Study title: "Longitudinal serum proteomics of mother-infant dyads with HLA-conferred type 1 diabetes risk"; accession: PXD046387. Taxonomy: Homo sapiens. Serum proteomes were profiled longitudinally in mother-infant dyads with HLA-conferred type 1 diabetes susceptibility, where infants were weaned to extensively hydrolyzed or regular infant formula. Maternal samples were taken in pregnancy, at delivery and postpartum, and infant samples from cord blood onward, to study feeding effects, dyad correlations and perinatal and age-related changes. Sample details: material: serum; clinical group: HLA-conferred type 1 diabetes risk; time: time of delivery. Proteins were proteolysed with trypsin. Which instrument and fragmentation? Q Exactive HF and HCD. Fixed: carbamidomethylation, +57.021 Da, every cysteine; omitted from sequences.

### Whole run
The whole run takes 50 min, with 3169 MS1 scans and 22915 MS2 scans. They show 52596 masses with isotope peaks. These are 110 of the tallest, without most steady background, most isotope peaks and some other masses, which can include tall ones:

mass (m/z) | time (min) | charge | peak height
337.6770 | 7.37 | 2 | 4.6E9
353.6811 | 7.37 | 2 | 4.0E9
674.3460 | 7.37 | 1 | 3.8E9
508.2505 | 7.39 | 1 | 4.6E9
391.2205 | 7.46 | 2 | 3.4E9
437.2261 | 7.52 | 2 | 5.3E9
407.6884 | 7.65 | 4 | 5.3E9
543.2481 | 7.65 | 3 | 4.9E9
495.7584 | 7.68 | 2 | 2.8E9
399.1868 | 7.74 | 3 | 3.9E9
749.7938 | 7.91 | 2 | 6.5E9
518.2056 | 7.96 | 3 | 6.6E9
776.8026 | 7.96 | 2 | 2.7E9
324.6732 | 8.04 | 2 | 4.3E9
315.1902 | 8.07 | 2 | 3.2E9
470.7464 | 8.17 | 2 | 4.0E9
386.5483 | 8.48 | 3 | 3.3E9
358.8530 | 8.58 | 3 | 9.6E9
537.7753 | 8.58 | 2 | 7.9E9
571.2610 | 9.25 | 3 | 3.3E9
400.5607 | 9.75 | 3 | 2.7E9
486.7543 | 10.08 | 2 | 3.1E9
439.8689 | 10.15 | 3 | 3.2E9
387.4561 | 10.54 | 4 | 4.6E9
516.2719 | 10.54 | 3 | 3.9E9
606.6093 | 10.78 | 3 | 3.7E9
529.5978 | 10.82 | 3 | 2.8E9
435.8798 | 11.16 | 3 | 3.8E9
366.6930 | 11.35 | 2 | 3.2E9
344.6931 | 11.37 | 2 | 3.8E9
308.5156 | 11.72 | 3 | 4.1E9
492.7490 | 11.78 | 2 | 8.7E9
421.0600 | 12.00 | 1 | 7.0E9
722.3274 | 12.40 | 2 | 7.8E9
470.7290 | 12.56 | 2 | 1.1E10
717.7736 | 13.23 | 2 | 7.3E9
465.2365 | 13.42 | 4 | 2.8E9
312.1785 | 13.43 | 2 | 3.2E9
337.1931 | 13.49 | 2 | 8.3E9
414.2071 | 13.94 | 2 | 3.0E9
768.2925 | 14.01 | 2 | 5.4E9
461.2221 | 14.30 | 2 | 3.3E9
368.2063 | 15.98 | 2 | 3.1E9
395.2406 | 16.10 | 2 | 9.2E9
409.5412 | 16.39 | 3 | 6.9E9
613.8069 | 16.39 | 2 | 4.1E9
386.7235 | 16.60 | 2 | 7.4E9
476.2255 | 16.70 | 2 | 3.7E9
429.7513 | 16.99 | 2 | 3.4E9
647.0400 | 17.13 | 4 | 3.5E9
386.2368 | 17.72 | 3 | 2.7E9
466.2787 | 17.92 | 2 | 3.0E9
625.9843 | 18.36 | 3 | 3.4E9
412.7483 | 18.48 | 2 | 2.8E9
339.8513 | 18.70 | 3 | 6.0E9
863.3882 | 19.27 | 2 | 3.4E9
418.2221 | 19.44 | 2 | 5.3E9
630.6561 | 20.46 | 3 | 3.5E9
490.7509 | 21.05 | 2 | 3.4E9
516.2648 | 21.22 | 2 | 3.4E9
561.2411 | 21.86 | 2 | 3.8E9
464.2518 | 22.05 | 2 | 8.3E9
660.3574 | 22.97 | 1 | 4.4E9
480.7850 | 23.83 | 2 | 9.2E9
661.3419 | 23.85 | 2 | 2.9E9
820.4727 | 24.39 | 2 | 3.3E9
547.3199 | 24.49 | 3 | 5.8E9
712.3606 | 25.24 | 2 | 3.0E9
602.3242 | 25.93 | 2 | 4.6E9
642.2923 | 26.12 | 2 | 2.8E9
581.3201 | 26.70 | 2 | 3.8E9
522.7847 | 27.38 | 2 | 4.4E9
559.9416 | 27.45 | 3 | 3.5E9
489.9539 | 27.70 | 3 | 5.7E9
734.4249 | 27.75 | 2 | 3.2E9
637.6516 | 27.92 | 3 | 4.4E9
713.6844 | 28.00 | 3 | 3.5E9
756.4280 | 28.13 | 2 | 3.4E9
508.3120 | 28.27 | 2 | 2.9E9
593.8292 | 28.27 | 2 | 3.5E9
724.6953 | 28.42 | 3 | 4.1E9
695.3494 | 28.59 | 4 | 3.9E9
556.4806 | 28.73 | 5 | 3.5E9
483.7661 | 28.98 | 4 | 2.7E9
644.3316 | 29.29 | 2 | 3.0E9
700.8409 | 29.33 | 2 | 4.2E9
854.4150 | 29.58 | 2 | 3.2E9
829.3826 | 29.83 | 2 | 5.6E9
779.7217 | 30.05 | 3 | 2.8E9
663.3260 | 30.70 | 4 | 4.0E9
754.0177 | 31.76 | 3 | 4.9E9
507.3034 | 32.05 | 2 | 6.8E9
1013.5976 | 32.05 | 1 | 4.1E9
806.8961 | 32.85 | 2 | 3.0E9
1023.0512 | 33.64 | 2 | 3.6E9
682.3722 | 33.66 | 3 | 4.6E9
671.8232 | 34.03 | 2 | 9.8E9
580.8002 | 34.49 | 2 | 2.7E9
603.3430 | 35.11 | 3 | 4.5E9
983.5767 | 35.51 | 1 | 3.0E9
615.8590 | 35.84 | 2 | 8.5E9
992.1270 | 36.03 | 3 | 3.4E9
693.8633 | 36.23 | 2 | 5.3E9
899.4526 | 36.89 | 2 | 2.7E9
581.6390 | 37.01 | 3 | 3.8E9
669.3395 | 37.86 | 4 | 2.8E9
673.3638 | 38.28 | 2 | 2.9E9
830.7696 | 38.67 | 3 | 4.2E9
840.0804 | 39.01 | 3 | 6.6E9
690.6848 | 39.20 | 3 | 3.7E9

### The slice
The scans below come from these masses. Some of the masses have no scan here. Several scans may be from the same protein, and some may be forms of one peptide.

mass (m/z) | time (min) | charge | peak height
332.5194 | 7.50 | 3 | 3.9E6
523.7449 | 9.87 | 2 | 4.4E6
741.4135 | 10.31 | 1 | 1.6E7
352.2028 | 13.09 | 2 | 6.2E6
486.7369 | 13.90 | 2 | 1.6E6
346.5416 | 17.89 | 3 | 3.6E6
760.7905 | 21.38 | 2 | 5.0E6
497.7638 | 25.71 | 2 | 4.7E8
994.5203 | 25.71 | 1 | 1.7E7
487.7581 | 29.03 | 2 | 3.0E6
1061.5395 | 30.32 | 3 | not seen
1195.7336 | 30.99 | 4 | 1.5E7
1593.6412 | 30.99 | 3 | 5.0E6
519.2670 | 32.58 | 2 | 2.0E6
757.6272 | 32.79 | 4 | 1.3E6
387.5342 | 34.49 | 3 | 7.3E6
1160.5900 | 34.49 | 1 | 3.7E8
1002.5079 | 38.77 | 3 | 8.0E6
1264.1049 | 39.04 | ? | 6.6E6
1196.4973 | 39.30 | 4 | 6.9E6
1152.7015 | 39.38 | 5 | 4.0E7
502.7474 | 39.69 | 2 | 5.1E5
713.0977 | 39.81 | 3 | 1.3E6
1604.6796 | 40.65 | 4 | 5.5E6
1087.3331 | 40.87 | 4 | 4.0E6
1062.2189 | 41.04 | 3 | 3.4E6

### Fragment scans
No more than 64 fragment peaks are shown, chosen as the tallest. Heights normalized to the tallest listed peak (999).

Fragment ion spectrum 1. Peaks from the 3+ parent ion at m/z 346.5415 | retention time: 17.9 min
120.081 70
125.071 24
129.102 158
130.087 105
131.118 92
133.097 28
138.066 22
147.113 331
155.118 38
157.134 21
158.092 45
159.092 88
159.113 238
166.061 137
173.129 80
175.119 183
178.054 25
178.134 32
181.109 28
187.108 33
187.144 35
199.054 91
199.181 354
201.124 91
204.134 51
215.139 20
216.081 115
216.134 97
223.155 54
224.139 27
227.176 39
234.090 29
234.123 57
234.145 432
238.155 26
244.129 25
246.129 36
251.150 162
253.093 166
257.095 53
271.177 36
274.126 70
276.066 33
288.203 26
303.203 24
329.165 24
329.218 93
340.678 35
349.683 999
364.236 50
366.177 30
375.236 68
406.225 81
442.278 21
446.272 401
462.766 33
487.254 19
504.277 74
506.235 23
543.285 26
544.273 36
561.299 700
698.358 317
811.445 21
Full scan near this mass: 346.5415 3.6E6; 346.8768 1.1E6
Top candidate: LLLHGSEIR (0.60); alternatively LLLGHSEIR (0.15)
Labelled peaks (best match):
120.081 70 ?
125.071 24 ?
129.102 158 ?
130.087 105 ?
131.118 92 ?
133.097 28 ?
138.066 22 ?
147.113 331 ?
155.118 38 ?
157.134 21 ?
158.092 45 y(1)-NH3
159.092 88 ?
159.113 238 ?
166.061 137 ?
173.129 80 ?
175.119 183 y(1)
178.054 25 ?
178.134 32 ?
181.109 28 ?
187.108 33 ?
187.144 35 ?
199.054 91 ?
199.181 354 a(2)
201.124 91 ?
204.134 51 ?
215.139 20 ?
216.081 115 ?
216.134 97 ?
223.155 54 int(LH-CO)
224.139 27 ?
227.176 39 b(2)
234.090 29 ?
234.123 57 ?
234.145 432 ?
238.155 26 ?
244.129 25 y(4)-NH3++
246.129 36 ?
251.150 162 int(LH)
253.093 166 ?
257.095 53 ?
271.177 36 y(2)-NH3
274.126 70 ?
276.066 33 ?
288.203 26 y(2)
303.203 24 ?
329.165 24 ?
329.218 93 ?
340.678 35 y(6)-H2O++
349.683 999 y(6)++
364.236 50 int(LLH)
366.177 30 ?
375.236 68 ?
406.225 81 y(7)++
442.278 21 ?
446.272 401 ?
462.766 33 y(8)++
487.254 19 y(4)-NH3
504.277 74 y(4)
506.235 23 ?
543.285 26 y(5)-H2O
544.273 36 y(5)-NH3
561.299 700 y(5)
698.358 317 y(6)
811.445 21 y(7)

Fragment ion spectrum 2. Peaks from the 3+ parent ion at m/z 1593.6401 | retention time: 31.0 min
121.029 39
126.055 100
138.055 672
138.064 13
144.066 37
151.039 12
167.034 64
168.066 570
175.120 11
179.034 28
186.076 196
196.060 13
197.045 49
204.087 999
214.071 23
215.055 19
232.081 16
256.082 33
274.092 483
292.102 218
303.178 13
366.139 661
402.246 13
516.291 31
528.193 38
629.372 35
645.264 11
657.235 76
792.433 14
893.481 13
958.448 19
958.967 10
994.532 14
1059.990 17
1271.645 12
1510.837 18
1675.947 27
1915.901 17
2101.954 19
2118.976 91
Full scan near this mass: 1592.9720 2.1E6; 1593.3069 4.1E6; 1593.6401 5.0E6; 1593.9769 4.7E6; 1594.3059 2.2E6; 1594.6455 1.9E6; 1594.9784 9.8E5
Top candidate: QDQCIYN(+2861.00)TTYLNVQR with an M+2 precursor (0.90)
Protein: Alpha-1-acid glycoprotein 1 (ORM1, P02763)
Labelled peaks:
121.029 39 ?
126.055 100 ?
138.055 672 oxonium HexNAc fragment
138.064 13 ?
144.066 37 oxonium HexNAc fragment
151.039 12 ?
167.034 64 ?
168.066 570 oxonium HexNAc-2H2O
175.120 11 y(1)
179.034 28 ?
186.076 196 oxonium HexNAc-H2O
196.060 13 ?
197.045 49 ?
204.087 999 oxonium HexNAc
214.071 23 ?
215.055 19 ?
232.081 16 ?
256.082 33 ?
274.092 483 oxonium NeuAc-H2O
292.102 218 oxonium NeuAc
303.178 13 y(2)
366.139 661 oxonium HexHexNAc
402.246 13 y(3)
516.291 31 y(4)
528.193 38 oxonium Hex2HexNAc
629.372 35 y(5)
645.264 11 b(5)
657.235 76 oxonium HexHexNAcNeuAc
792.433 14 y(6)
893.481 13 y(7)
958.448 19 Y0++
958.967 10 ?
994.532 14 y(8)
1059.990 17 Y1++
1271.645 12 y(10)
1510.837 18 ?
1675.947 27 ?
1915.901 17 Y0
2101.954 19 ?
2118.976 91 Y1

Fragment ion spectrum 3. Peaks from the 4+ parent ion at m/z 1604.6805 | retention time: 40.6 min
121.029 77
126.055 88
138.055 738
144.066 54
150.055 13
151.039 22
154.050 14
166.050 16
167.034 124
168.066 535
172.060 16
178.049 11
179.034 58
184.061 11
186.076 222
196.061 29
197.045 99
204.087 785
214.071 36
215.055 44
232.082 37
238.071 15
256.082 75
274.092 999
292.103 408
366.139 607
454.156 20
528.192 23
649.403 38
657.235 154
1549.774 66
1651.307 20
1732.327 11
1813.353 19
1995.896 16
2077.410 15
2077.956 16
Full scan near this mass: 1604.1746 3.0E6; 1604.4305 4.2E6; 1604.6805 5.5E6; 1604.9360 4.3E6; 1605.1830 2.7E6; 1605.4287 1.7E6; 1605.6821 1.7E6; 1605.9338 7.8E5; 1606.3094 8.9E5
Top candidate: none found

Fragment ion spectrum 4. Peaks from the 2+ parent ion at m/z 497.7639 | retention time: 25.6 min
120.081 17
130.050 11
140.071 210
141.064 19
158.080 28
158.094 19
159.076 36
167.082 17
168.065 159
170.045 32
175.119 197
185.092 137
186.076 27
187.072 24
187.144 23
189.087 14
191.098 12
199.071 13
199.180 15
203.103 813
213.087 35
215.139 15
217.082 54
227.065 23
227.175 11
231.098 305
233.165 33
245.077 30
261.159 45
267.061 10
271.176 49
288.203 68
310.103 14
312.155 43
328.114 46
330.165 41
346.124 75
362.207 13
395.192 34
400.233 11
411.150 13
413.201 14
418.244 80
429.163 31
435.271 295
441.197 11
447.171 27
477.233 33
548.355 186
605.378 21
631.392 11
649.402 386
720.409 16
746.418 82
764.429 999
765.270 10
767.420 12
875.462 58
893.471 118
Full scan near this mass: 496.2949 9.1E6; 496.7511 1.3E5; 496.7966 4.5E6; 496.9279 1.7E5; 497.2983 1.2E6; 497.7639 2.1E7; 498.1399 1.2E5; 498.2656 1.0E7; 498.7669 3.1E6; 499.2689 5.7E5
Top candidate: TEDTIFLR (0.99)
Protein: Alpha-1-acid glycoprotein 1 (ORM1, P02763) (or a close relative)
Labelled peaks:
120.081 17 immonium F
130.050 11 ?
140.071 210 ?
141.064 19 ?
158.080 28 ?
158.094 19 y(1)-NH3
159.076 36 ?
167.082 17 ?
168.065 159 ?
170.045 32 ?
175.119 197 y(1)
185.092 137 ?
186.076 27 ?
187.072 24 ?
187.144 23 int(TI-CO)
189.087 14 int(DT-CO)
191.098 12 ?
199.071 13 int(DT-H2O)
199.180 15 ?
203.103 813 a(2)
213.087 35 b(2)-H2O
215.139 15 int(TI)
217.082 54 int(DT)
227.065 23 int(ED-H2O)
227.175 11 ?
231.098 305 b(2)
233.165 33 int(IF-CO)
245.077 30 int(ED)
261.159 45 int(IF)
267.061 10 ?
271.176 49 y(2)-NH3
288.203 68 y(2)
310.103 14 ?
312.155 43 int(DTI-H2O)
328.114 46 b(3)-H2O
330.165 41 int(DTI)
346.124 75 b(3)
362.207 13 int(TIF)
395.192 34 ?
400.233 11 ?
411.150 13 ?
413.201 14 ?
418.244 80 y(3)-NH3
429.163 31 b(4)-H2O
435.271 295 y(3)
441.197 11 ?
447.171 27 b(4)
477.233 33 int(DTIF)
548.355 186 y(4)
605.378 21 ?
631.392 11 y(5)-H2O
649.402 386 y(5)
720.409 16 ?
746.418 82 y(6)-H2O
764.429 999 y(6)
765.270 10 ?
767.420 12 ?
875.462 58 y(7)-H2O
893.471 118 y(7)

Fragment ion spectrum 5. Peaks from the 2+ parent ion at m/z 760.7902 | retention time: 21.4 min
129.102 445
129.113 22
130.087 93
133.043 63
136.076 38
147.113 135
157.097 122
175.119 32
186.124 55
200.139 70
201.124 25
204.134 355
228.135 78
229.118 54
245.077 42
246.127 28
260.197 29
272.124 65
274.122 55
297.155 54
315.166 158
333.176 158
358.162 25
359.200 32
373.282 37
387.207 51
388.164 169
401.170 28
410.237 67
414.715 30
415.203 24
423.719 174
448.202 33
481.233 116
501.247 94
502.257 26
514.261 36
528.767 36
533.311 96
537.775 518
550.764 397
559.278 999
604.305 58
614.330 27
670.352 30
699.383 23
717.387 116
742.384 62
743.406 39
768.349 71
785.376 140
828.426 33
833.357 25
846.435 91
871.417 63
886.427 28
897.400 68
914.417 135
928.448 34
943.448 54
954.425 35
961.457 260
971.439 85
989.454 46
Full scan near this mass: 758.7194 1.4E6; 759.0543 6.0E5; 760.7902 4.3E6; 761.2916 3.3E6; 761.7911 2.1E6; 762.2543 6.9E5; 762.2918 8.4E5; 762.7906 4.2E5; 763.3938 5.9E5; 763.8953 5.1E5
Top candidate: no peptide assigned

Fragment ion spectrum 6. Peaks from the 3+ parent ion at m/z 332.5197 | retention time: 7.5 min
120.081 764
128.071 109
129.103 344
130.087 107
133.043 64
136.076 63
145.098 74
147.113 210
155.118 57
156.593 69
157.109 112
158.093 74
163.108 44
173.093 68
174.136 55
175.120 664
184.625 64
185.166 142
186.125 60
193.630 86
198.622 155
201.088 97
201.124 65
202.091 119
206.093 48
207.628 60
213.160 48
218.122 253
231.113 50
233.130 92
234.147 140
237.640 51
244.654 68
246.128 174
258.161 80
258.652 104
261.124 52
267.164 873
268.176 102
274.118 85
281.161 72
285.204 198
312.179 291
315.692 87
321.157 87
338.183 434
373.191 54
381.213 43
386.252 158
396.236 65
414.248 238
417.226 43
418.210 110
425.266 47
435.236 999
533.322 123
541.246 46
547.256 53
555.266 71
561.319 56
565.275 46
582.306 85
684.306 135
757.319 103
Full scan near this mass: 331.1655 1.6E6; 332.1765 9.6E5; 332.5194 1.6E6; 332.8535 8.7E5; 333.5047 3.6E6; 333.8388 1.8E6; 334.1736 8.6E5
Top candidate: RKEFPYR (0.99)
Protein: Complement C5 (C5, P01031)
Labelled peaks:
120.081 764 immonium F
128.071 109 ?
129.103 344 ?
130.087 107 ?
133.043 64 ?
136.076 63 immonium Y
145.098 74 ?
147.113 210 ?
155.118 57 ?
156.593 69 ?
157.109 112 y(1)-H2O
158.093 74 y(1)-NH3
163.108 44 ?
173.093 68 ?
174.136 55 ?
175.120 664 y(1)
184.625 64 ?
185.166 142 ?
186.125 60 ?
193.630 86 ?
198.622 155 b(3)-H2O++
201.088 97 ?
201.124 65 ?
202.091 119 ?
206.093 48 ?
207.628 60 b(3)++
213.160 48 ?
218.122 253 y(3)++
231.113 50 ?
233.130 92 int(PY-CO)
234.147 140 ?
237.640 51 ?
244.654 68 ?
246.128 174 ?
258.161 80 ?
258.652 104 ?
261.124 52 int(PY)
267.164 873 ?
268.176 102 b(2)-NH3
274.118 85 ?
281.161 72 b(4)++
285.204 198 b(2)
312.179 291 ?
315.692 87 ?
321.157 87 y(2)-NH3
338.183 434 y(2)
373.191 54 ?
381.213 43 ?
386.252 158 a(3)
396.236 65 b(3)-H2O
414.248 238 b(3)
417.226 43 y(3)-H2O
418.210 110 y(3)-NH3
425.266 47 ?
435.236 999 y(3)
533.322 123 a(4)
541.246 46 ?
547.256 53 ?
555.266 71 ?
561.319 56 b(4)
565.275 46 y(4)-NH3
582.306 85 y(4)
684.306 135 ?
757.319 103 ?

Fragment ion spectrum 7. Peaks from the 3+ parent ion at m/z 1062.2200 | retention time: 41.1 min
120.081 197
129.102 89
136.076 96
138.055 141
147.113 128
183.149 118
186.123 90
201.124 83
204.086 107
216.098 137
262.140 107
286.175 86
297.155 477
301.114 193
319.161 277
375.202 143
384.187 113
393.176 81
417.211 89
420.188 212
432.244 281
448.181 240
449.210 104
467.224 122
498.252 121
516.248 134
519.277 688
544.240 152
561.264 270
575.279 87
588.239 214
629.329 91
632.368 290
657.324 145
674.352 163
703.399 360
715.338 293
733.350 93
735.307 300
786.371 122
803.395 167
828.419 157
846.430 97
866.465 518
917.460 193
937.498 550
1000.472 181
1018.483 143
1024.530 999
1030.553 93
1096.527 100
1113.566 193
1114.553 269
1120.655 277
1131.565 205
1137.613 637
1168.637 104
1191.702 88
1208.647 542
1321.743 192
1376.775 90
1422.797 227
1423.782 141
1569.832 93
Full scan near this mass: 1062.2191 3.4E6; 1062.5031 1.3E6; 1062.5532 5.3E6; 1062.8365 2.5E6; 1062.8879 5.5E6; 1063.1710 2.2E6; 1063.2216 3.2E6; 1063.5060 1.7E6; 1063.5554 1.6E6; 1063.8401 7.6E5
Top candidate: ADNFLLENTLPAQSTFTLAISAYALSLGDK (0.99)
Protein: Complement C5 (C5, P01031)
Labelled peaks:
120.081 197 immonium F
129.102 89 y(1)-H2O
136.076 96 immonium Y
138.055 141 ?
147.113 128 y(1)
183.149 118 ?
186.123 90 ?
201.124 83 int(IS)
204.086 107 ?
216.098 137 int(NT)
262.140 107 y(2)
286.175 86 int(TLA)
297.155 477 int(PAQ)
301.114 193 b(3)
319.161 277 y(3)
375.202 143 int(NFL)
384.187 113 int(PAQS)
393.176 81 int(SAYA)
417.211 89 ?
420.188 212 a(4)
432.244 281 y(4)
448.181 240 b(4)
449.210 104 ?
467.224 122 ?
498.252 121 ?
516.248 134 ?
519.277 688 y(5)
544.240 152 b(5)-NH3
561.264 270 b(5)
575.279 87 ?
588.239 214 ?
629.329 91 ?
632.368 290 y(6)
657.324 145 b(6)-NH3
674.352 163 b(6)
703.399 360 y(7)
715.338 293 ?
733.350 93 ?
735.307 300 ?
786.371 122 b(7)-NH3
803.395 167 b(7)
828.419 157 ?
846.430 97 ?
866.465 518 y(8)
917.460 193 ?
937.498 550 y(9)
1000.472 181 b(9)-H2O
1018.483 143 b(9)
1024.530 999 y(10)
1030.553 93 ?
1096.527 100 ?
1113.566 193 b(10)-H2O
1114.553 269 b(10)-NH3
1120.655 277 ?
1131.565 205 b(10)
1137.613 637 y(11)
1168.637 104 ?
1191.702 88 ?
1208.647 542 y(12)
1321.743 192 y(13)
1376.775 90 ?
1422.797 227 y(14)
1423.782 141 ?
1569.832 93 y(15)

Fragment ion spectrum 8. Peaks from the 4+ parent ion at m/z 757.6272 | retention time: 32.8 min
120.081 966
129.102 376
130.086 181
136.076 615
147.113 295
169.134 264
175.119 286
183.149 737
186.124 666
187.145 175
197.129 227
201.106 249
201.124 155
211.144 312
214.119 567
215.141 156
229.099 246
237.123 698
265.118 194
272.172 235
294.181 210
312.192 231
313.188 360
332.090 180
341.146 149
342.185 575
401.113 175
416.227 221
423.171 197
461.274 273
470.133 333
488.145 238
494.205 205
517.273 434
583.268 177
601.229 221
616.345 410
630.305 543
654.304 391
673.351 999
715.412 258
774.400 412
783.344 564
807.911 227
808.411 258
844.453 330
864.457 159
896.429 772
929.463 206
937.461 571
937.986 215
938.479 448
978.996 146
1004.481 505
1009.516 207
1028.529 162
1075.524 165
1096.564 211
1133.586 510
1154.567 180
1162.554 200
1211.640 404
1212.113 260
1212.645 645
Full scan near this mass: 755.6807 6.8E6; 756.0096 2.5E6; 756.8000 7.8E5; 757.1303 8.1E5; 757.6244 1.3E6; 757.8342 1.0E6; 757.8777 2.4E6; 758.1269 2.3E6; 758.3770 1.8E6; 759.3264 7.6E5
Top candidate: MPITYDN(+0.98)GFLFIHTDKPVYTPDQSVK (0.75)
Protein: Complement C5 (C5, P01031), if the peptide is right
Labelled peaks:
120.081 966 immonium F
129.102 376 y(1)-H2O
130.086 181 y(1)-NH3
136.076 615 immonium Y
147.113 295 y(1)
169.134 264 ?
175.119 286 ?
183.149 737 ?
186.124 666 ?
187.145 175 ?
197.129 227 ?
201.106 249 a(2)
201.124 155 ?
211.144 312 ?
214.119 567 ?
215.141 156 ?
229.099 246 b(2)
237.123 698 ?
265.118 194 ?
272.172 235 ?
294.181 210 int(PIT-H2O)
312.192 231 int(PIT)
313.188 360 ?
332.090 180 ?
341.146 149 int(PDQ)
342.185 575 b(3)
401.113 175 ?
416.227 221 ?
423.171 197 ?
461.274 273 y(4)
470.133 333 ?
488.145 238 ?
494.205 205 ?
517.273 434 ?
583.268 177 ?
601.229 221 ?
616.345 410 ?
630.305 543 ?
654.304 391 ?
673.351 999 y(6)
715.412 258 ?
774.400 412 y(7)
783.344 564 ?
807.911 227 y(14)++
808.411 258 y(14)++ isotope
844.453 330 ?
864.457 159 y(15)++
896.429 772 ?
929.463 206 ?
937.461 571 y(8)
937.986 215 y(16)++
938.479 448 ?
978.996 146 ?
1004.481 505 ?
1009.516 207 ?
1028.529 162 ?
1075.524 165 ?
1096.564 211 y(19)++
1133.586 510 y(10)
1154.567 180 ?
1162.554 200 ?
1211.640 404 ?
1212.113 260 ?
1212.645 645 ?

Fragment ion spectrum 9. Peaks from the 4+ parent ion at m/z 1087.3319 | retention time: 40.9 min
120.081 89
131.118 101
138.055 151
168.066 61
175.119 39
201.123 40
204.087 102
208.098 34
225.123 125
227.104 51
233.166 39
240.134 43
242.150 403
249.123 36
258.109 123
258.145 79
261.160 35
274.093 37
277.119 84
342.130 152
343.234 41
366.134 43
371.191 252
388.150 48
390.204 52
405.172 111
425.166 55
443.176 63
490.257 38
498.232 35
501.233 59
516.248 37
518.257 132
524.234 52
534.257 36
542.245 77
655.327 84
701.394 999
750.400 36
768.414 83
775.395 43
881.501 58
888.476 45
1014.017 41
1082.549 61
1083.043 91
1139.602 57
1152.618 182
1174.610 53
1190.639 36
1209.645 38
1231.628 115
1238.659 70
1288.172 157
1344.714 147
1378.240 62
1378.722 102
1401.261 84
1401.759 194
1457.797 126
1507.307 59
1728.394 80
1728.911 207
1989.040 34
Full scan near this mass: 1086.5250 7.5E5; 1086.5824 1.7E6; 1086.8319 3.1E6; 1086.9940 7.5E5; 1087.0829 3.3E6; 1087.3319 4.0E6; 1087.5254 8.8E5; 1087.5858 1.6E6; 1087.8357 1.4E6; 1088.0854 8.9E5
Top candidate: IQEFLSGLPEDTVLLLLNAIHFQGFWRNKFDPSLTQR with an M+3 precursor (0.90)
Protein: Alpha-2-antiplasmin (SERPINF2, P08697)
Labelled peaks:
120.081 89 immonium F
131.118 101 ?
138.055 151 ?
168.066 61 ?
175.119 39 y(1)
201.123 40 int(LS)
204.087 102 ?
208.098 34 ?
225.123 125 b(2)-NH3
227.104 51 int(PE)
233.166 39 int(FL-CO)
240.134 43 int(LSG-H2O)
242.150 403 b(2)
249.123 36 int(EF-CO)
258.109 123 int(QE)
258.145 79 int(LSG)
261.160 35 int(FL)
274.093 37 ?
277.119 84 int(EF)
342.130 152 int(PED)
343.234 41 ?
366.134 43 ?
371.191 252 b(3)
388.150 48 ?
390.204 52 int(EFL)
405.172 111 ?
425.166 55 ?
443.176 63 int(PEDT)
490.257 38 int(FWR)
498.232 35 ?
501.233 59 b(4)-NH3
516.248 37 ?
518.257 132 b(4)
524.234 52 ?
534.257 36 ?
542.245 77 int(PEDTV)
655.327 84 int(PEDTVL)
701.394 999 y(6)
750.400 36 ?
768.414 83 ?
775.395 43 b(7)
881.501 58 ?
888.476 45 b(8)
1014.017 41 y(16)++
1082.549 61 y(17)++
1083.043 91 y(17)++ isotope
1139.602 57 ?
1152.618 182 y(29)+++
1174.610 53 y(19)++
1190.639 36 ?
1209.645 38 ?
1231.628 115 y(20)++
1238.659 70 ?
1288.172 157 y(21)++
1344.714 147 y(22)++
1378.240 62 ?
1378.722 102 ?
1401.261 84 y(23)++
1401.759 194 y(23)++ isotope
1457.797 126 y(24)++
1507.307 59 y(25)++
1728.394 80 y(29)++
1728.911 207 ?
1989.040 34 ?

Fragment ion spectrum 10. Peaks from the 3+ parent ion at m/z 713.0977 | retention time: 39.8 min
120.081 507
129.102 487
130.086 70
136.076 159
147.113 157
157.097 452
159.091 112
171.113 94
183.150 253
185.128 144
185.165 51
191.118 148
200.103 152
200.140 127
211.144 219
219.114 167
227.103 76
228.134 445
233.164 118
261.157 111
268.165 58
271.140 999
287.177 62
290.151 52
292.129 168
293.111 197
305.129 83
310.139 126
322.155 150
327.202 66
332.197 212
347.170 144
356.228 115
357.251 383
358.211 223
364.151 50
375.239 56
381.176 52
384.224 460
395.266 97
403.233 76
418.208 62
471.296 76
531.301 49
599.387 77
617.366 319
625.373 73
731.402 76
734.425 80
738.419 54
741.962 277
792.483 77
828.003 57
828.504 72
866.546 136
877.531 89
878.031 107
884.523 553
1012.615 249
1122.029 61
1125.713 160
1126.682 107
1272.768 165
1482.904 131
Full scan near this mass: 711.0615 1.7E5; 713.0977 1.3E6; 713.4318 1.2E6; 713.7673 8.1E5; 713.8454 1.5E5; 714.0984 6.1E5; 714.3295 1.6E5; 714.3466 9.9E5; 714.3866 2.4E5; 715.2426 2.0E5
Top candidate: (+43.01)-LNLVATPLFLKPGIPYPIK (0.90)
Protein: Complement C5 (C5, P01031)
Labelled peaks:
120.081 507 immonium F
129.102 487 a(1)
130.086 70 y(1)-NH3
136.076 159 immonium Y
147.113 157 y(1)
157.097 452 b(1)
159.091 112 ?
171.113 94 int(VA)
183.150 253 int(PL-CO)
185.128 144 ?
185.165 51 ?
191.118 148 ?
200.103 152 ?
200.140 127 int(NL-CO)
211.144 219 int(PL)
219.114 167 ?
227.103 76 ?
228.134 445 int(NL)
233.164 118 int(LF-CO)
261.157 111 int(LF)
268.165 58 int(PGI)
271.140 999 b(2)
287.177 62 ?
290.151 52 ?
292.129 168 ?
293.111 197 ?
305.129 83 ?
310.139 126 ?
322.155 150 ?
327.202 66 int(NLV)
332.197 212 ?
347.170 144 ?
356.228 115 a(3)
357.251 383 y(3)
358.211 223 int(PLF)
364.151 50 ?
375.239 56 ?
381.176 52 ?
384.224 460 b(3)
395.266 97 ?
403.233 76 ?
418.208 62 ?
471.296 76 int(PLFL)
531.301 49 ?
599.387 77 ?
617.366 319 y(5)
625.373 73 ?
731.402 76 ?
734.425 80 b(7)-H2O
738.419 54 ?
741.962 277 y(13)++
792.483 77 y(14)++
828.003 57 y(15)++
828.504 72 y(15)++ isotope
866.546 136 ?
877.531 89 y(16)++
878.031 107 y(16)++ isotope
884.523 553 y(8)
1012.615 249 y(9)
1122.029 61 ?
1125.713 160 y(10)
1126.682 107 ?
1272.768 165 y(11)
1482.904 131 y(13)

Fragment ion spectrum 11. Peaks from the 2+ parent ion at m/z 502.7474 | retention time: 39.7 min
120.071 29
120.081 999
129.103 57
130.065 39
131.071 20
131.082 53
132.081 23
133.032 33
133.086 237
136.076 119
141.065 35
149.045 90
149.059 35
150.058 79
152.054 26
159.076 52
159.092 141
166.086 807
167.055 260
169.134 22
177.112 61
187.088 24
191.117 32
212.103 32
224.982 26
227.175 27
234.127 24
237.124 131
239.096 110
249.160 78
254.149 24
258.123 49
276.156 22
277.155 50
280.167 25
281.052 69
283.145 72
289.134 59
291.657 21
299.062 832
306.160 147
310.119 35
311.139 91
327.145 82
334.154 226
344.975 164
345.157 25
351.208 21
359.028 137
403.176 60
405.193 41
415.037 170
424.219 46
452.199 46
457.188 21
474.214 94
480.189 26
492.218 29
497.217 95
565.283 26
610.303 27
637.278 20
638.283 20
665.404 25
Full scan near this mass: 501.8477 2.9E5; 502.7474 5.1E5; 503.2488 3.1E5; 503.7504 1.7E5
Top candidate: WFYIASAF (0.95)
Protein: Alpha-1-acid glycoprotein 1 (ORM1, P02763) (or a close relative)
Labelled peaks:
120.071 29 ?
120.081 999 immonium F
129.103 57 ?
130.065 39 ?
131.071 20 ?
131.082 53 int(AS-CO)
132.081 23 ?
133.032 33 ?
133.086 237 ?
136.076 119 immonium Y
141.065 35 int(AS-H2O)
149.045 90 ?
149.059 35 ?
150.058 79 ?
152.054 26 ?
159.076 52 int(AS)
159.092 141 immonium W
166.086 807 y(1)
167.055 260 ?
169.134 22 ?
177.112 61 ?
187.088 24 ?
191.117 32 ?
212.103 32 ?
224.982 26 ?
227.175 27 ?
234.127 24 ?
237.124 131 y(2)
239.096 110 ?
249.160 78 int(YI-CO)
254.149 24 ?
258.123 49 ?
276.156 22 ?
277.155 50 int(YI)
280.167 25 ?
281.052 69 ?
283.145 72 int(FY-CO)
289.134 59 ?
291.657 21 ?
299.062 832 ?
306.160 147 a(2)
310.119 35 ?
311.139 91 int(FY)
327.145 82 ?
334.154 226 b(2)
344.975 164 ?
345.157 25 ?
351.208 21 ?
359.028 137 ?
403.176 60 ?
405.193 41 ?
415.037 170 ?
424.219 46 ?
452.199 46 ?
457.188 21 ?
474.214 94 ?
480.189 26 ?
492.218 29 ?
497.217 95 b(3)
565.283 26 ?
610.303 27 b(4)
637.278 20 ?
638.283 20 ?
665.404 25 ?

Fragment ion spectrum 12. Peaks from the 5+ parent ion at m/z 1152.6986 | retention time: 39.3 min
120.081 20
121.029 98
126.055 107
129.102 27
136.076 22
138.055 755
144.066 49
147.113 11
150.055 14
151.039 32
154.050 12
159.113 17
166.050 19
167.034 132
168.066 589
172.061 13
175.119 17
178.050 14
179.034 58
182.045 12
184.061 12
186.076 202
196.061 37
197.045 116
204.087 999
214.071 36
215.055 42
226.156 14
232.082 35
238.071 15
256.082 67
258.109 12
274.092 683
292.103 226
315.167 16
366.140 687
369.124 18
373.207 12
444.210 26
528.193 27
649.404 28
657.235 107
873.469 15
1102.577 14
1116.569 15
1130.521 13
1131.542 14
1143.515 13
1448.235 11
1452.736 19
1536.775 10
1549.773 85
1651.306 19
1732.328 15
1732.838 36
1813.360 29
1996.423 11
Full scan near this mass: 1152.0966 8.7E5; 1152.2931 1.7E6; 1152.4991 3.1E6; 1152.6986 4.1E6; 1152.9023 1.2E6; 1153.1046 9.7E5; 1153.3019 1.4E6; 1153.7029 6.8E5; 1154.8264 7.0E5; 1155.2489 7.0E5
Top candidate: no reliable match

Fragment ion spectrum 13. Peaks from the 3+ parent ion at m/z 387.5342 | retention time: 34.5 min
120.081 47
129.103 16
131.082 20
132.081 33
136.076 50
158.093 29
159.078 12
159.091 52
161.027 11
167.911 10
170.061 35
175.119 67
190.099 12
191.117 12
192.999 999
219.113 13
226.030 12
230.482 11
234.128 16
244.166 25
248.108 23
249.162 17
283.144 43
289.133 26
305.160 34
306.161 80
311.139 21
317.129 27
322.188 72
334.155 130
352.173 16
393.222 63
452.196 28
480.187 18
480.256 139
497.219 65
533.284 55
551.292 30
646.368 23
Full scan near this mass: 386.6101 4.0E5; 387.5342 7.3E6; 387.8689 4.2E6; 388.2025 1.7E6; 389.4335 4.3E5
Compared with scan 11, this peptide measures about 156.10 Da heavier. Recurring here: scan 11's b(2) and b(3). Moved by the same mass: that scan's y(1) to 322.188 (y(2) here), y(2) to 393.222 (y(3) here).
Top candidate: WFYIASAFR (0.99)
Protein: Alpha-1-acid glycoprotein 1 (ORM1, P02763) (or a close relative)
Labelled peaks:
120.081 47 immonium F
129.103 16 ?
131.082 20 ?
132.081 33 ?
136.076 50 immonium Y
158.093 29 y(1)-NH3
159.078 12 ?
159.091 52 immonium W
161.027 11 ?
167.911 10 ?
170.061 35 ?
175.119 67 y(1)
190.099 12 ?
191.117 12 ?
192.999 999 ?
219.113 13 ?
226.030 12 ?
230.482 11 ?
234.128 16 ?
244.166 25 ?
248.108 23 ?
249.162 17 ?
283.144 43 ?
289.133 26 ?
305.160 34 y(2)-NH3
306.161 80 a(2)
311.139 21 ?
317.129 27 ?
322.188 72 y(2)
334.155 130 b(2)
352.173 16 ?
393.222 63 y(3)
452.196 28 ?
480.187 18 ?
480.256 139 y(4)
497.219 65 b(3)
533.284 55 y(5)-H2O
551.292 30 y(5)
646.368 23 y(6)-H2O

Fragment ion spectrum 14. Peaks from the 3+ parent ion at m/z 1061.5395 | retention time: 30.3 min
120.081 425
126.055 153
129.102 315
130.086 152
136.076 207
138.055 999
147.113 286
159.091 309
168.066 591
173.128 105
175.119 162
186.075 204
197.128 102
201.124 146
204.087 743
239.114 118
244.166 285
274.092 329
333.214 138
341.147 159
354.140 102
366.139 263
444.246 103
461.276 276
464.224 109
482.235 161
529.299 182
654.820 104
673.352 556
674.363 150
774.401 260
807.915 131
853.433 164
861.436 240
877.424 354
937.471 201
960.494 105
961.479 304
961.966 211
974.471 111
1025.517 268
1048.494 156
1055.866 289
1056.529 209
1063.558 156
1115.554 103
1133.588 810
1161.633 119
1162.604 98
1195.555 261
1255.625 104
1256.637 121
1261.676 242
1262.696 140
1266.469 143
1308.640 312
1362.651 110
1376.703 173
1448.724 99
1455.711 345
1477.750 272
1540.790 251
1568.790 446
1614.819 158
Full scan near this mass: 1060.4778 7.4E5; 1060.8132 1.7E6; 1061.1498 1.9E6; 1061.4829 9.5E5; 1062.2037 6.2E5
Top candidate: RMPITYDNGFLFIHTDKPVYTPDQSVK (0.99)
Protein: Complement C5 (C5, P01031)
Labelled peaks:
120.081 425 immonium F
126.055 153 ?
129.102 315 y(1)-H2O
130.086 152 y(1)-NH3
136.076 207 immonium Y
138.055 999 ?
147.113 286 y(1)
159.091 309 ?
168.066 591 ?
173.128 105 ?
175.119 162 ?
186.075 204 ?
197.128 102 int(PV)
201.124 146 ?
204.087 743 ?
239.114 118 int(HT)
244.166 285 ?
274.092 329 ?
333.214 138 y(3)
341.147 159 int(PDQ)
354.140 102 int(HTD)
366.139 263 ?
444.246 103 y(4)-NH3
461.276 276 y(4)
464.224 109 ?
482.235 161 int(HTDK)
529.299 182 ?
654.820 104 b(11)++
673.352 556 y(6)
674.363 150 ?
774.401 260 y(7)
807.915 131 y(14)++
853.433 164 b(14)++
861.436 240 ?
877.424 354 b(7)
937.471 201 y(8)
960.494 105 ?
961.479 304 b(16)++
961.966 211 ?
974.471 111 ?
1025.517 268 b(17)++
1048.494 156 b(9)
1055.866 289 prec-NH3+++
1056.529 209 ?
1063.558 156 ?
1115.554 103 ?
1133.588 810 y(10)
1161.633 119 ?
1162.604 98 ?
1195.555 261 b(10)
1255.625 104 b(21)++
1256.637 121 ?
1261.676 242 y(11)
1262.696 140 ?
1266.469 143 ?
1308.640 312 b(11)
1362.651 110 ?
1376.703 173 y(12)
1448.724 99 ?
1455.711 345 b(12)
1477.750 272 y(13)
1540.790 251 a(13)
1568.790 446 b(13)
1614.819 158 y(14)

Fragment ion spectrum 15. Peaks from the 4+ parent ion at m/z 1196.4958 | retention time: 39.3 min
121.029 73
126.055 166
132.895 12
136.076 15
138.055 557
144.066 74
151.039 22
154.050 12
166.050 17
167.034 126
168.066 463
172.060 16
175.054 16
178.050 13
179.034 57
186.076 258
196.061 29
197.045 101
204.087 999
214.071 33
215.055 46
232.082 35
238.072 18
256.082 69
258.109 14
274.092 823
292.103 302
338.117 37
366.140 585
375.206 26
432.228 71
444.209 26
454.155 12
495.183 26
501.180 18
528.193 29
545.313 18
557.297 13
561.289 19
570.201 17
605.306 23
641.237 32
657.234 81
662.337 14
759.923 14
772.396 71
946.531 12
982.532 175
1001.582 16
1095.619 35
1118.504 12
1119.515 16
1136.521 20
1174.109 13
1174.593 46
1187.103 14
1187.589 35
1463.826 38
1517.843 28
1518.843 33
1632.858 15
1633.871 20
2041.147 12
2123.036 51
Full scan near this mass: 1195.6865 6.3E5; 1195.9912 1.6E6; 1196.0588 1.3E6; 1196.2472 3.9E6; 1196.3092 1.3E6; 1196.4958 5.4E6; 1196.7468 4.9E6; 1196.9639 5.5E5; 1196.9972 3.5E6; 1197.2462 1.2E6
Top candidate: no reliable match

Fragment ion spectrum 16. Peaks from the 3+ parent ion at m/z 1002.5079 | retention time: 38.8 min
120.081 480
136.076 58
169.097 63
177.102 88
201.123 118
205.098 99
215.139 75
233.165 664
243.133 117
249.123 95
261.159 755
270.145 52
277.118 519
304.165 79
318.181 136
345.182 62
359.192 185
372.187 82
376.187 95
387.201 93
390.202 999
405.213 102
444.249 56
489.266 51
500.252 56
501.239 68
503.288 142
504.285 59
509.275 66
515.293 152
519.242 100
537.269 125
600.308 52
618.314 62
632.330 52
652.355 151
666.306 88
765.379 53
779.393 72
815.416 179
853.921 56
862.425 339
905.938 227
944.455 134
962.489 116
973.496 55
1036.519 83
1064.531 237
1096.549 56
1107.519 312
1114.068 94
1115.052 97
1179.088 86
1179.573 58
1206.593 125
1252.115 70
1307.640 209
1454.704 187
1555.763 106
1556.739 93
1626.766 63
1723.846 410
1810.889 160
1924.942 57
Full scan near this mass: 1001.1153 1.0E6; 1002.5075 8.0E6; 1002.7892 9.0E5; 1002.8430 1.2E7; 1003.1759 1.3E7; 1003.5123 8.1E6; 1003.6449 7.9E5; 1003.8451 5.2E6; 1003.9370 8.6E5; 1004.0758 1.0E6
Top candidate: IFELFEVGFLSPATFTVYEYHRPDK (0.99)
Protein: Complement C5 (C5, P01031)
Labelled peaks:
120.081 480 immonium F
136.076 58 immonium Y
169.097 63 int(PA)
177.102 88 int(GF-CO)
201.123 118 int(LS)
205.098 99 int(GF)
215.139 75 int(EL-CO)
233.165 664 a(2)
243.133 117 int(EL)
249.123 95 int(TF)
261.159 755 b(2)
270.145 52 int(PAT)
277.118 519 int(FE)
304.165 79 int(VGF)
318.181 136 int(GFL)
345.182 62 ?
359.192 185 y(3)
372.187 82 b(3)-H2O
376.187 95 int(FEV)
387.201 93 ?
390.202 999 b(3)
405.213 102 int(GFLS)
444.249 56 ?
489.266 51 ?
500.252 56 ?
501.239 68 ?
503.288 142 b(4)
504.285 59 ?
509.275 66 ?
515.293 152 y(4)
519.242 100 int(ELFE)
537.269 125 int(FELF)
600.308 52 ?
618.314 62 ?
632.330 52 ?
652.355 151 y(5)
666.306 88 ?
765.379 53 ?
779.393 72 b(6)
815.416 179 y(6)
853.921 56 y(14)-NH3++
862.425 339 y(14)++
905.938 227 y(15)++
944.455 134 y(7)
962.489 116 y(16)++
973.496 55 ?
1036.519 83 ?
1064.531 237 y(18)++
1096.549 56 ?
1107.519 312 y(8)
1114.068 94 y(19)++
1115.052 97 ?
1179.088 86 ?
1179.573 58 ?
1206.593 125 y(9)
1252.115 70 y(21)++
1307.640 209 y(10)
1454.704 187 y(11)
1555.763 106 y(12)
1556.739 93 ?
1626.766 63 y(13)
1723.846 410 y(14)
1810.889 160 y(15)
1924.942 57 ?

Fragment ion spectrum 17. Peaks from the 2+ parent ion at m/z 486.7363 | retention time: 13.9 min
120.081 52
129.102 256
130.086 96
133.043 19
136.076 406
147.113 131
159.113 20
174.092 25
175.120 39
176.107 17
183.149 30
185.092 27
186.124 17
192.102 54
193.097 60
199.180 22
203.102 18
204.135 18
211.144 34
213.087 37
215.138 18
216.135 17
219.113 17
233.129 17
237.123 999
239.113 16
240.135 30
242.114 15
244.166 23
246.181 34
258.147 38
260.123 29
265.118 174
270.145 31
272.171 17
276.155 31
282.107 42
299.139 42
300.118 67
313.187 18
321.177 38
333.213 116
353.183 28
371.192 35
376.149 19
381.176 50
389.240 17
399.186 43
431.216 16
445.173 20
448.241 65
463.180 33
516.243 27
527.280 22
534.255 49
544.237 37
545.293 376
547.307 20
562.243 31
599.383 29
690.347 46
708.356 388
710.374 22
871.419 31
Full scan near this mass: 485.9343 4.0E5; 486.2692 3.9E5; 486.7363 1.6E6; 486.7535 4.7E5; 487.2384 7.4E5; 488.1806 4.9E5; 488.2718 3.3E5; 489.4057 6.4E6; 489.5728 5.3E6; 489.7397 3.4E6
Top candidate: TYYPDSVK (0.99)
Labelled peaks:
120.081 52 ?
129.102 256 y(1)-H2O
130.086 96 y(1)-NH3
133.043 19 ?
136.076 406 immonium Y
147.113 131 y(1)
159.113 20 ?
174.092 25 ?
175.120 39 ?
176.107 17 ?
183.149 30 ?
185.092 27 int(PD-CO)
186.124 17 ?
192.102 54 ?
193.097 60 ?
199.180 22 ?
203.102 18 ?
204.135 18 ?
211.144 34 ?
213.087 37 int(PD)
215.138 18 ?
216.135 17 ?
219.113 17 ?
233.129 17 ?
237.123 999 a(2)
239.113 16 ?
240.135 30 ?
242.114 15 ?
244.166 23 ?
246.181 34 y(2)
258.147 38 ?
260.123 29 ?
265.118 174 b(2)
270.145 31 ?
272.171 17 ?
276.155 31 ?
282.107 42 int(PDS-H2O)
299.139 42 ?
300.118 67 int(PDS)
313.187 18 ?
321.177 38 ?
333.213 116 y(3)
353.183 28 ?
371.192 35 ?
376.149 19 int(YPD)
381.176 50 ?
389.240 17 ?
399.186 43 int(PDSV)
431.216 16 y(4)-NH3
445.173 20 ?
448.241 65 y(4)
463.180 33 int(YPDS)
516.243 27 ?
527.280 22 y(5)-H2O
534.255 49 ?
544.237 37 ?
545.293 376 y(5)
547.307 20 ?
562.243 31 ?
599.383 29 ?
690.347 46 y(6)-H2O
708.356 388 y(6)
710.374 22 ?
871.419 31 y(7)

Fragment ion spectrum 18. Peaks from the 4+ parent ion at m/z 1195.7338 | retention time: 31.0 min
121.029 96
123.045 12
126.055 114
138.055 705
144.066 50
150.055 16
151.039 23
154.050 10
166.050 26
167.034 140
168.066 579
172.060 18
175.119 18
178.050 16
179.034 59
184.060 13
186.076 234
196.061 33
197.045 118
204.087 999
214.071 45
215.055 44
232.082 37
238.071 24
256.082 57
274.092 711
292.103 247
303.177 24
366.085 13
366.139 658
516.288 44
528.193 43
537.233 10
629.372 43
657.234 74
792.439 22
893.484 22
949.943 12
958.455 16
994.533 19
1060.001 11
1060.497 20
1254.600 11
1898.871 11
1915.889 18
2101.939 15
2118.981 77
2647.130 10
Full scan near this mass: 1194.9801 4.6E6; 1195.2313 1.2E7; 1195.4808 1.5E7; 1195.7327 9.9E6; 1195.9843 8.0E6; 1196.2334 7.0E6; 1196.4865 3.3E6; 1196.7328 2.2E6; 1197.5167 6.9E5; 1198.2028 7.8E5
Top candidate: QDQCIYNTTYLNVQR plus an N-glycan near 2864 Da; its composition is open (0.90)
Protein: Alpha-1-acid glycoprotein 1 (ORM1, P02763)
Labelled peaks:
121.029 96 ?
123.045 12 ?
126.055 114 ?
138.055 705 oxonium HexNAc fragment
144.066 50 oxonium HexNAc fragment
150.055 16 ?
151.039 23 ?
154.050 10 ?
166.050 26 ?
167.034 140 ?
168.066 579 oxonium HexNAc-2H2O
172.060 18 ?
175.119 18 y(1)
178.050 16 ?
179.034 59 ?
184.060 13 ?
186.076 234 oxonium HexNAc-H2O
196.061 33 ?
197.045 118 ?
204.087 999 oxonium HexNAc
214.071 45 ?
215.055 44 ?
232.082 37 ?
238.071 24 ?
256.082 57 ?
274.092 711 ?
292.103 247 ?
303.177 24 y(2)
366.085 13 ?
366.139 658 oxonium HexHexNAc
516.288 44 y(4)
528.193 43 oxonium Hex2HexNAc
537.233 10 ?
629.372 43 y(5)
657.234 74 ?
792.439 22 y(6)
893.484 22 y(7)
949.943 12 ?
958.455 16 Y0++
994.533 19 y(8)
1060.001 11 ?
1060.497 20 ?
1254.600 11 y(10)-NH3
1898.871 11 ?
1915.889 18 Y0
2101.939 15 ?
2118.981 77 Y1
2647.130 10 ?

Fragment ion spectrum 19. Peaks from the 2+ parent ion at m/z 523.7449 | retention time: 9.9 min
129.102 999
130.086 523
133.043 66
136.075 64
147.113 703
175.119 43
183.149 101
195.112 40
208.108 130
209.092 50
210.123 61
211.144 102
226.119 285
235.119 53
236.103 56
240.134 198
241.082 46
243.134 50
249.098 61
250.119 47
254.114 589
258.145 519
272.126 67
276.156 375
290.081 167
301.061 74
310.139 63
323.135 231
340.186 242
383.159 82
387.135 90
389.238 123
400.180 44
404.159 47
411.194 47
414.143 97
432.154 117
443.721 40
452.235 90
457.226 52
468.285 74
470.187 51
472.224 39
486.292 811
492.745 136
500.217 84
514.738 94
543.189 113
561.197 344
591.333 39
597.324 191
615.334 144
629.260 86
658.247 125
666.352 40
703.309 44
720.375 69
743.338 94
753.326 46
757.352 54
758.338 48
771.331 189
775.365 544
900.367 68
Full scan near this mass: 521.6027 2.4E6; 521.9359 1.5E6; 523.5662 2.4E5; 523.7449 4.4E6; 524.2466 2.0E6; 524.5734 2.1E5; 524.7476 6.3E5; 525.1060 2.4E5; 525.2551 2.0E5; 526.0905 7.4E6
Top candidate: (+27.99)-DKCEPLEK (0.90)
Protein: Alpha-1-acid glycoprotein 1 (ORM1, P02763) (or a close relative)
Labelled peaks:
129.102 999 y(1)-H2O
130.086 523 y(1)-NH3
133.043 66 immonium C(cam)
136.075 64 ?
147.113 703 y(1)
175.119 43 ?
183.149 101 int(PL-CO)
195.112 40 ?
208.108 130 ?
209.092 50 ?
210.123 61 ?
211.144 102 int(PL)
226.119 285 ?
235.119 53 ?
236.103 56 ?
240.134 198 ?
241.082 46 ?
243.134 50 int(LE)
249.098 61 ?
250.119 47 ?
254.114 589 b(2)-H2O
258.145 519 y(2)-H2O
272.126 67 b(2)
276.156 375 y(2)
290.081 167 int(CE)
301.061 74 ?
310.139 63 ?
323.135 231 ?
340.186 242 int(EPL)
383.159 82 ?
387.135 90 int(CEP)
389.238 123 y(3)
400.180 44 ?
404.159 47 a(3)
411.194 47 ?
414.143 97 b(3)-H2O
432.154 117 b(3)
443.721 40 y(7)-NH3++
452.235 90 y(7)++
457.226 52 ?
468.285 74 y(4)-H2O
470.187 51 ?
472.224 39 ?
486.292 811 y(4)
492.745 136 ?
500.217 84 int(CEPL)
514.738 94 prec-H2O++
543.189 113 b(4)-H2O
561.197 344 b(4)
591.333 39 ?
597.324 191 y(5)-H2O
615.334 144 y(5)
629.260 86 ?
658.247 125 b(5)
666.352 40 ?
703.309 44 ?
720.375 69 ?
743.338 94 a(6)
753.326 46 b(6)-H2O
757.352 54 y(6)-H2O
758.338 48 y(6)-NH3
771.331 189 b(6)
775.365 544 y(6)
900.367 68 b(7)

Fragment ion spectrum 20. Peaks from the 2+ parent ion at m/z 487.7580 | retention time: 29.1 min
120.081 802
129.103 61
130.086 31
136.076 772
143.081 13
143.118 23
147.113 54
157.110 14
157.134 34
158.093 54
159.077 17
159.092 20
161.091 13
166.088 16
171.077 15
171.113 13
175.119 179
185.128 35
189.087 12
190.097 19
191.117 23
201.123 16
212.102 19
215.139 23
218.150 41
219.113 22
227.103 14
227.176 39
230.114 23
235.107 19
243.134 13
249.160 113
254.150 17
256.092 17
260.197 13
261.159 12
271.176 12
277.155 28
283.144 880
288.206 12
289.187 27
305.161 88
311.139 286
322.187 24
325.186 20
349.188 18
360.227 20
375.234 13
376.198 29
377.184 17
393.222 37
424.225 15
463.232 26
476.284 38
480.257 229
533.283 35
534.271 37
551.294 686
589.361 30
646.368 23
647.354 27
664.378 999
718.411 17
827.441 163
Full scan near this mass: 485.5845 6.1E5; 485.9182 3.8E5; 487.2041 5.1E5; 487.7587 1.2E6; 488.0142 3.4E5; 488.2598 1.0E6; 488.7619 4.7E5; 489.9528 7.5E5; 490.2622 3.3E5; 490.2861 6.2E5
Compared with scan 13, this peptide measures about 186.08 Da lighter. The peaks in common include scan 13's y(1), y(2), y(3), y(4) and y(5). Moved by the same mass: scan 13's b(3) to 311.139 (b(2) here).
Top candidate: FYIASAFR (0.99)
Protein: Alpha-1-acid glycoprotein 1 (ORM1, P02763) (or a close relative)
Labelled peaks:
120.081 802 immonium F
129.103 61 ?
130.086 31 ?
136.076 772 immonium Y
143.081 13 ?
143.118 23 ?
147.113 54 ?
157.110 14 y(1)-H2O
157.134 34 int(IA-CO)
158.093 54 y(1)-NH3
159.077 17 int(AS)
159.092 20 ?
161.091 13 ?
166.088 16 ?
171.077 15 ?
171.113 13 ?
175.119 179 y(1)
185.128 35 int(IA)
189.087 12 ?
190.097 19 ?
191.117 23 int(AF-CO)
201.123 16 ?
212.102 19 int(ASA-H2O)
215.139 23 ?
218.150 41 ?
219.113 22 int(AF)
227.103 14 ?
227.176 39 ?
230.114 23 int(ASA)
235.107 19 ?
243.134 13 ?
249.160 113 int(YI-CO)
254.150 17 ?
256.092 17 ?
260.197 13 ?
261.159 12 ?
271.176 12 ?
277.155 28 int(YI)
283.144 880 a(2)
288.206 12 ?
289.187 27 ?
305.161 88 y(2)-NH3
311.139 286 b(2)
322.187 24 y(2)
325.186 20 ?
349.188 18 ?
360.227 20 ?
375.234 13 ?
376.198 29 y(3)-NH3
377.184 17 int(ASAF)
393.222 37 y(3)
424.225 15 b(3)
463.232 26 y(4)-NH3
476.284 38 ?
480.257 229 y(4)
533.283 35 y(5)-H2O
534.271 37 y(5)-NH3
551.294 686 y(5)
589.361 30 ?
646.368 23 y(6)-H2O
647.354 27 y(6)-NH3
664.378 999 y(6)
718.411 17 ?
827.441 163 y(7)

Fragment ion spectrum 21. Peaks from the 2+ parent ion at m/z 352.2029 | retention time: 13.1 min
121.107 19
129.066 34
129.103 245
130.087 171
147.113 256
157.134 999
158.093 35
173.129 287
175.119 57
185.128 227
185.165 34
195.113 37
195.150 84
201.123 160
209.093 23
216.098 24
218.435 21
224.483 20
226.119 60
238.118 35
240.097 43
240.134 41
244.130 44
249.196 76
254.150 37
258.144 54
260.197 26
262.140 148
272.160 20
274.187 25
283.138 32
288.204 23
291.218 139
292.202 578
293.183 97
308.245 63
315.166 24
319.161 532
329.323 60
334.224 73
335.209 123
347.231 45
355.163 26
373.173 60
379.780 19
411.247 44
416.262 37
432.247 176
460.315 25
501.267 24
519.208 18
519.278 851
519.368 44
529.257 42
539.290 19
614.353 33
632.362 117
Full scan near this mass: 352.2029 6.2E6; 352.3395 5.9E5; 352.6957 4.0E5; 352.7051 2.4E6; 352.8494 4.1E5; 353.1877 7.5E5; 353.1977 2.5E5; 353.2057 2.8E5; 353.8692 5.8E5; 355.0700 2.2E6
Compared with scan 7, this peptide measures about 2481.25 Da lighter. Recurring here: that scan's y(1), y(2), y(3), y(4), y(5) and y(6).
Top candidate: ALSLGDK (0.99)
Protein: Complement C5 (C5, P01031) (or a close relative)
Labelled peaks:
121.107 19 ?
129.066 34 ?
129.103 245 y(1)-H2O
130.087 171 y(1)-NH3
147.113 256 y(1)
157.134 999 a(2)
158.093 35 ?
173.129 287 int(LS-CO)
175.119 57 ?
185.128 227 b(2)
185.165 34 ?
195.113 37 ?
195.150 84 ?
201.123 160 int(LS)
209.093 23 ?
216.098 24 ?
218.435 21 ?
224.483 20 ?
226.119 60 ?
238.118 35 ?
240.097 43 ?
240.134 41 int(SLG-H2O)
244.130 44 y(2)-H2O
249.196 76 ?
254.150 37 b(3)-H2O
258.144 54 int(SLG)
260.197 26 ?
262.140 148 y(2)
272.160 20 b(3)
274.187 25 ?
283.138 32 ?
288.204 23 ?
291.218 139 ?
292.202 578 ?
293.183 97 ?
308.245 63 ?
315.166 24 ?
319.161 532 y(3)
329.323 60 ?
334.224 73 ?
335.209 123 ?
347.231 45 ?
355.163 26 ?
373.173 60 int(SLGD)
379.780 19 ?
411.247 44 ?
416.262 37 ?
432.247 176 y(4)
460.315 25 ?
501.267 24 y(5)-H2O
519.208 18 ?
519.278 851 y(5)
519.368 44 ?
529.257 42 ?
539.290 19 ?
614.353 33 y(6)-H2O
632.362 117 y(6)

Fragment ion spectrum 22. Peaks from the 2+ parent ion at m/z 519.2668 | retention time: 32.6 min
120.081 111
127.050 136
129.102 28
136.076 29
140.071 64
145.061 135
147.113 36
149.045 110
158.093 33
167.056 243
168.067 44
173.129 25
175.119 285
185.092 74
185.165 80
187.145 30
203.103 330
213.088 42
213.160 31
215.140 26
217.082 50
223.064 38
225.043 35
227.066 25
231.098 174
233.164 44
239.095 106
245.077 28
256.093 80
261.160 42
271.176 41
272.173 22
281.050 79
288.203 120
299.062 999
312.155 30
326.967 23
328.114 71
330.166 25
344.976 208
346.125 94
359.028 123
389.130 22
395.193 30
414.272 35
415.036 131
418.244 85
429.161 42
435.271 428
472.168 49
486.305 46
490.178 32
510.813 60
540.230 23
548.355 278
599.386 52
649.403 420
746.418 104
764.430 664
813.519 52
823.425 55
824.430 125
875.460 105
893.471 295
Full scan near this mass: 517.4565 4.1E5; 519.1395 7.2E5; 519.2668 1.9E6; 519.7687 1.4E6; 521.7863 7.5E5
Compared with scan 4, the neutral mass is about 43.01 Da heavier. Recurring here: scan 4's y(1), y(2), y(3), y(4), y(5), y(6) and y(7). Shifted by that mass: that scan's b(3) to 389.130, b(4) to 490.178.
Top candidate: (+43.01)-TEDTIFLR (0.90)
Protein: Alpha-1-acid glycoprotein 1 (ORM1, P02763) (or a close relative)
Labelled peaks:
120.081 111 immonium F
127.050 136 ?
129.102 28 ?
136.076 29 ?
140.071 64 ?
145.061 135 b(1)
147.113 36 ?
149.045 110 ?
158.093 33 y(1)-NH3
167.056 243 ?
168.067 44 ?
173.129 25 ?
175.119 285 y(1)
185.092 74 ?
185.165 80 ?
187.145 30 int(TI-CO)
203.103 330 ?
213.088 42 ?
213.160 31 ?
215.140 26 int(TI)
217.082 50 int(DT)
223.064 38 ?
225.043 35 ?
227.066 25 int(ED-H2O)
231.098 174 ?
233.164 44 int(IF-CO)
239.095 106 ?
245.077 28 int(ED)
256.093 80 b(2)-H2O
261.160 42 int(IF)
271.176 41 y(2)-NH3
272.173 22 ?
281.050 79 ?
288.203 120 y(2)
299.062 999 ?
312.155 30 int(DTI-H2O)
326.967 23 ?
328.114 71 int(EDT-H2O)
330.166 25 int(DTI)
344.976 208 ?
346.125 94 int(EDT)
359.028 123 ?
389.130 22 b(3)
395.193 30 ?
414.272 35 ?
415.036 131 ?
418.244 85 y(3)-NH3
429.161 42 ?
435.271 428 y(3)
472.168 49 b(4)-H2O
486.305 46 ?
490.178 32 b(4)
510.813 60 ?
540.230 23 ?
548.355 278 y(4)
599.386 52 ?
649.403 420 y(5)
746.418 104 y(6)-H2O
764.430 664 y(6)
813.519 52 ?
823.425 55 ?
824.430 125 ?
875.460 105 y(7)-H2O
893.471 295 y(7)

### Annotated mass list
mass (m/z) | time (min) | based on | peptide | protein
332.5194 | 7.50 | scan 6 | RKEFPYR | C5
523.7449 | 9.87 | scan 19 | (+27.99)-DKCEPLEK | ORM1 (or a close relative)
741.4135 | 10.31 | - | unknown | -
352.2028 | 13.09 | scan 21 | ALSLGDK | C5 (or a close relative)
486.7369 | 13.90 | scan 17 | TYYPDSVK | -
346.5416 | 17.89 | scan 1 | LLLHGSEIR (uncertain) | -
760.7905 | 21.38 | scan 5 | unknown | -
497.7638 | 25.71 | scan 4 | TEDTIFLR | ORM1 (or a close relative)
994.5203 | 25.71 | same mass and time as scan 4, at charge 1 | TEDTIFLR | ORM1 (or a close relative)
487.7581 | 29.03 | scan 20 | FYIASAFR | ORM1 (or a close relative)
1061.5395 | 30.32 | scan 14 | RMPITYDNGFLFIHTDKPVYTPDQSVK | C5
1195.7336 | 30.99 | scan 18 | QDQCIYNTTYLNVQR with an N-glycan of about 2864 Da, composition not settled | ORM1
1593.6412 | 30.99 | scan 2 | QDQCIYN(+2861.00)TTYLNVQR with an M+2 precursor | ORM1
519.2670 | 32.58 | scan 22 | (+43.01)-TEDTIFLR | ORM1 (or a close relative)
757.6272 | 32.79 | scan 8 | MPITYDN(+0.98)GFLFIHTDKPVYTPDQSVK (uncertain) | C5, if the peptide is right
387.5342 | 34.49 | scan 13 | WFYIASAFR | ORM1 (or a close relative)
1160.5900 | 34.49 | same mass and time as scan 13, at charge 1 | WFYIASAFR | ORM1 (or a close relative)
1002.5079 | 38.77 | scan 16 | IFELFEVGFLSPATFTVYEYHRPDK | C5
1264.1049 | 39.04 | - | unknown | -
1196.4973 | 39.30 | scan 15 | unknown | -
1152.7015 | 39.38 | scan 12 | unknown | -
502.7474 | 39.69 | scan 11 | WFYIASAF | ORM1 (or a close relative)
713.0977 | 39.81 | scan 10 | (+43.01)-LNLVATPLFLKPGIPYPIK | C5
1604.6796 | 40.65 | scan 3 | unknown | -
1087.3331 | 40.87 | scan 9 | IQEFLSGLPEDTVLLLLNAIHFQGFWRNKFDPSLTQR with an M+3 precursor | SERPINF2
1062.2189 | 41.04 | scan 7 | ADNFLLENTLPAQSTFTLAISAYALSLGDK | C5

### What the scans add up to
- Scans 2, 4, 11, 13, 18, 19, 20 and 22: 6 peptides of Alpha-1-acid glycoprotein 1 (ORM1, P02763). These scans cover residues 43-51, 74-81, 87-101 and 181-188 of its 201 residues. 5 of the peptides could also come from a close relative.
- Scans 6, 7, 10, 14, 16 and 21: 6 peptides of Complement C5 (C5, P01031). These scans cover residues 116-142, 354-372, 956-962, 1171-1200 and 1479-1503 of its 1676 residues. 1 of the peptides could also come from a close relative. Scan 8 may belong here too.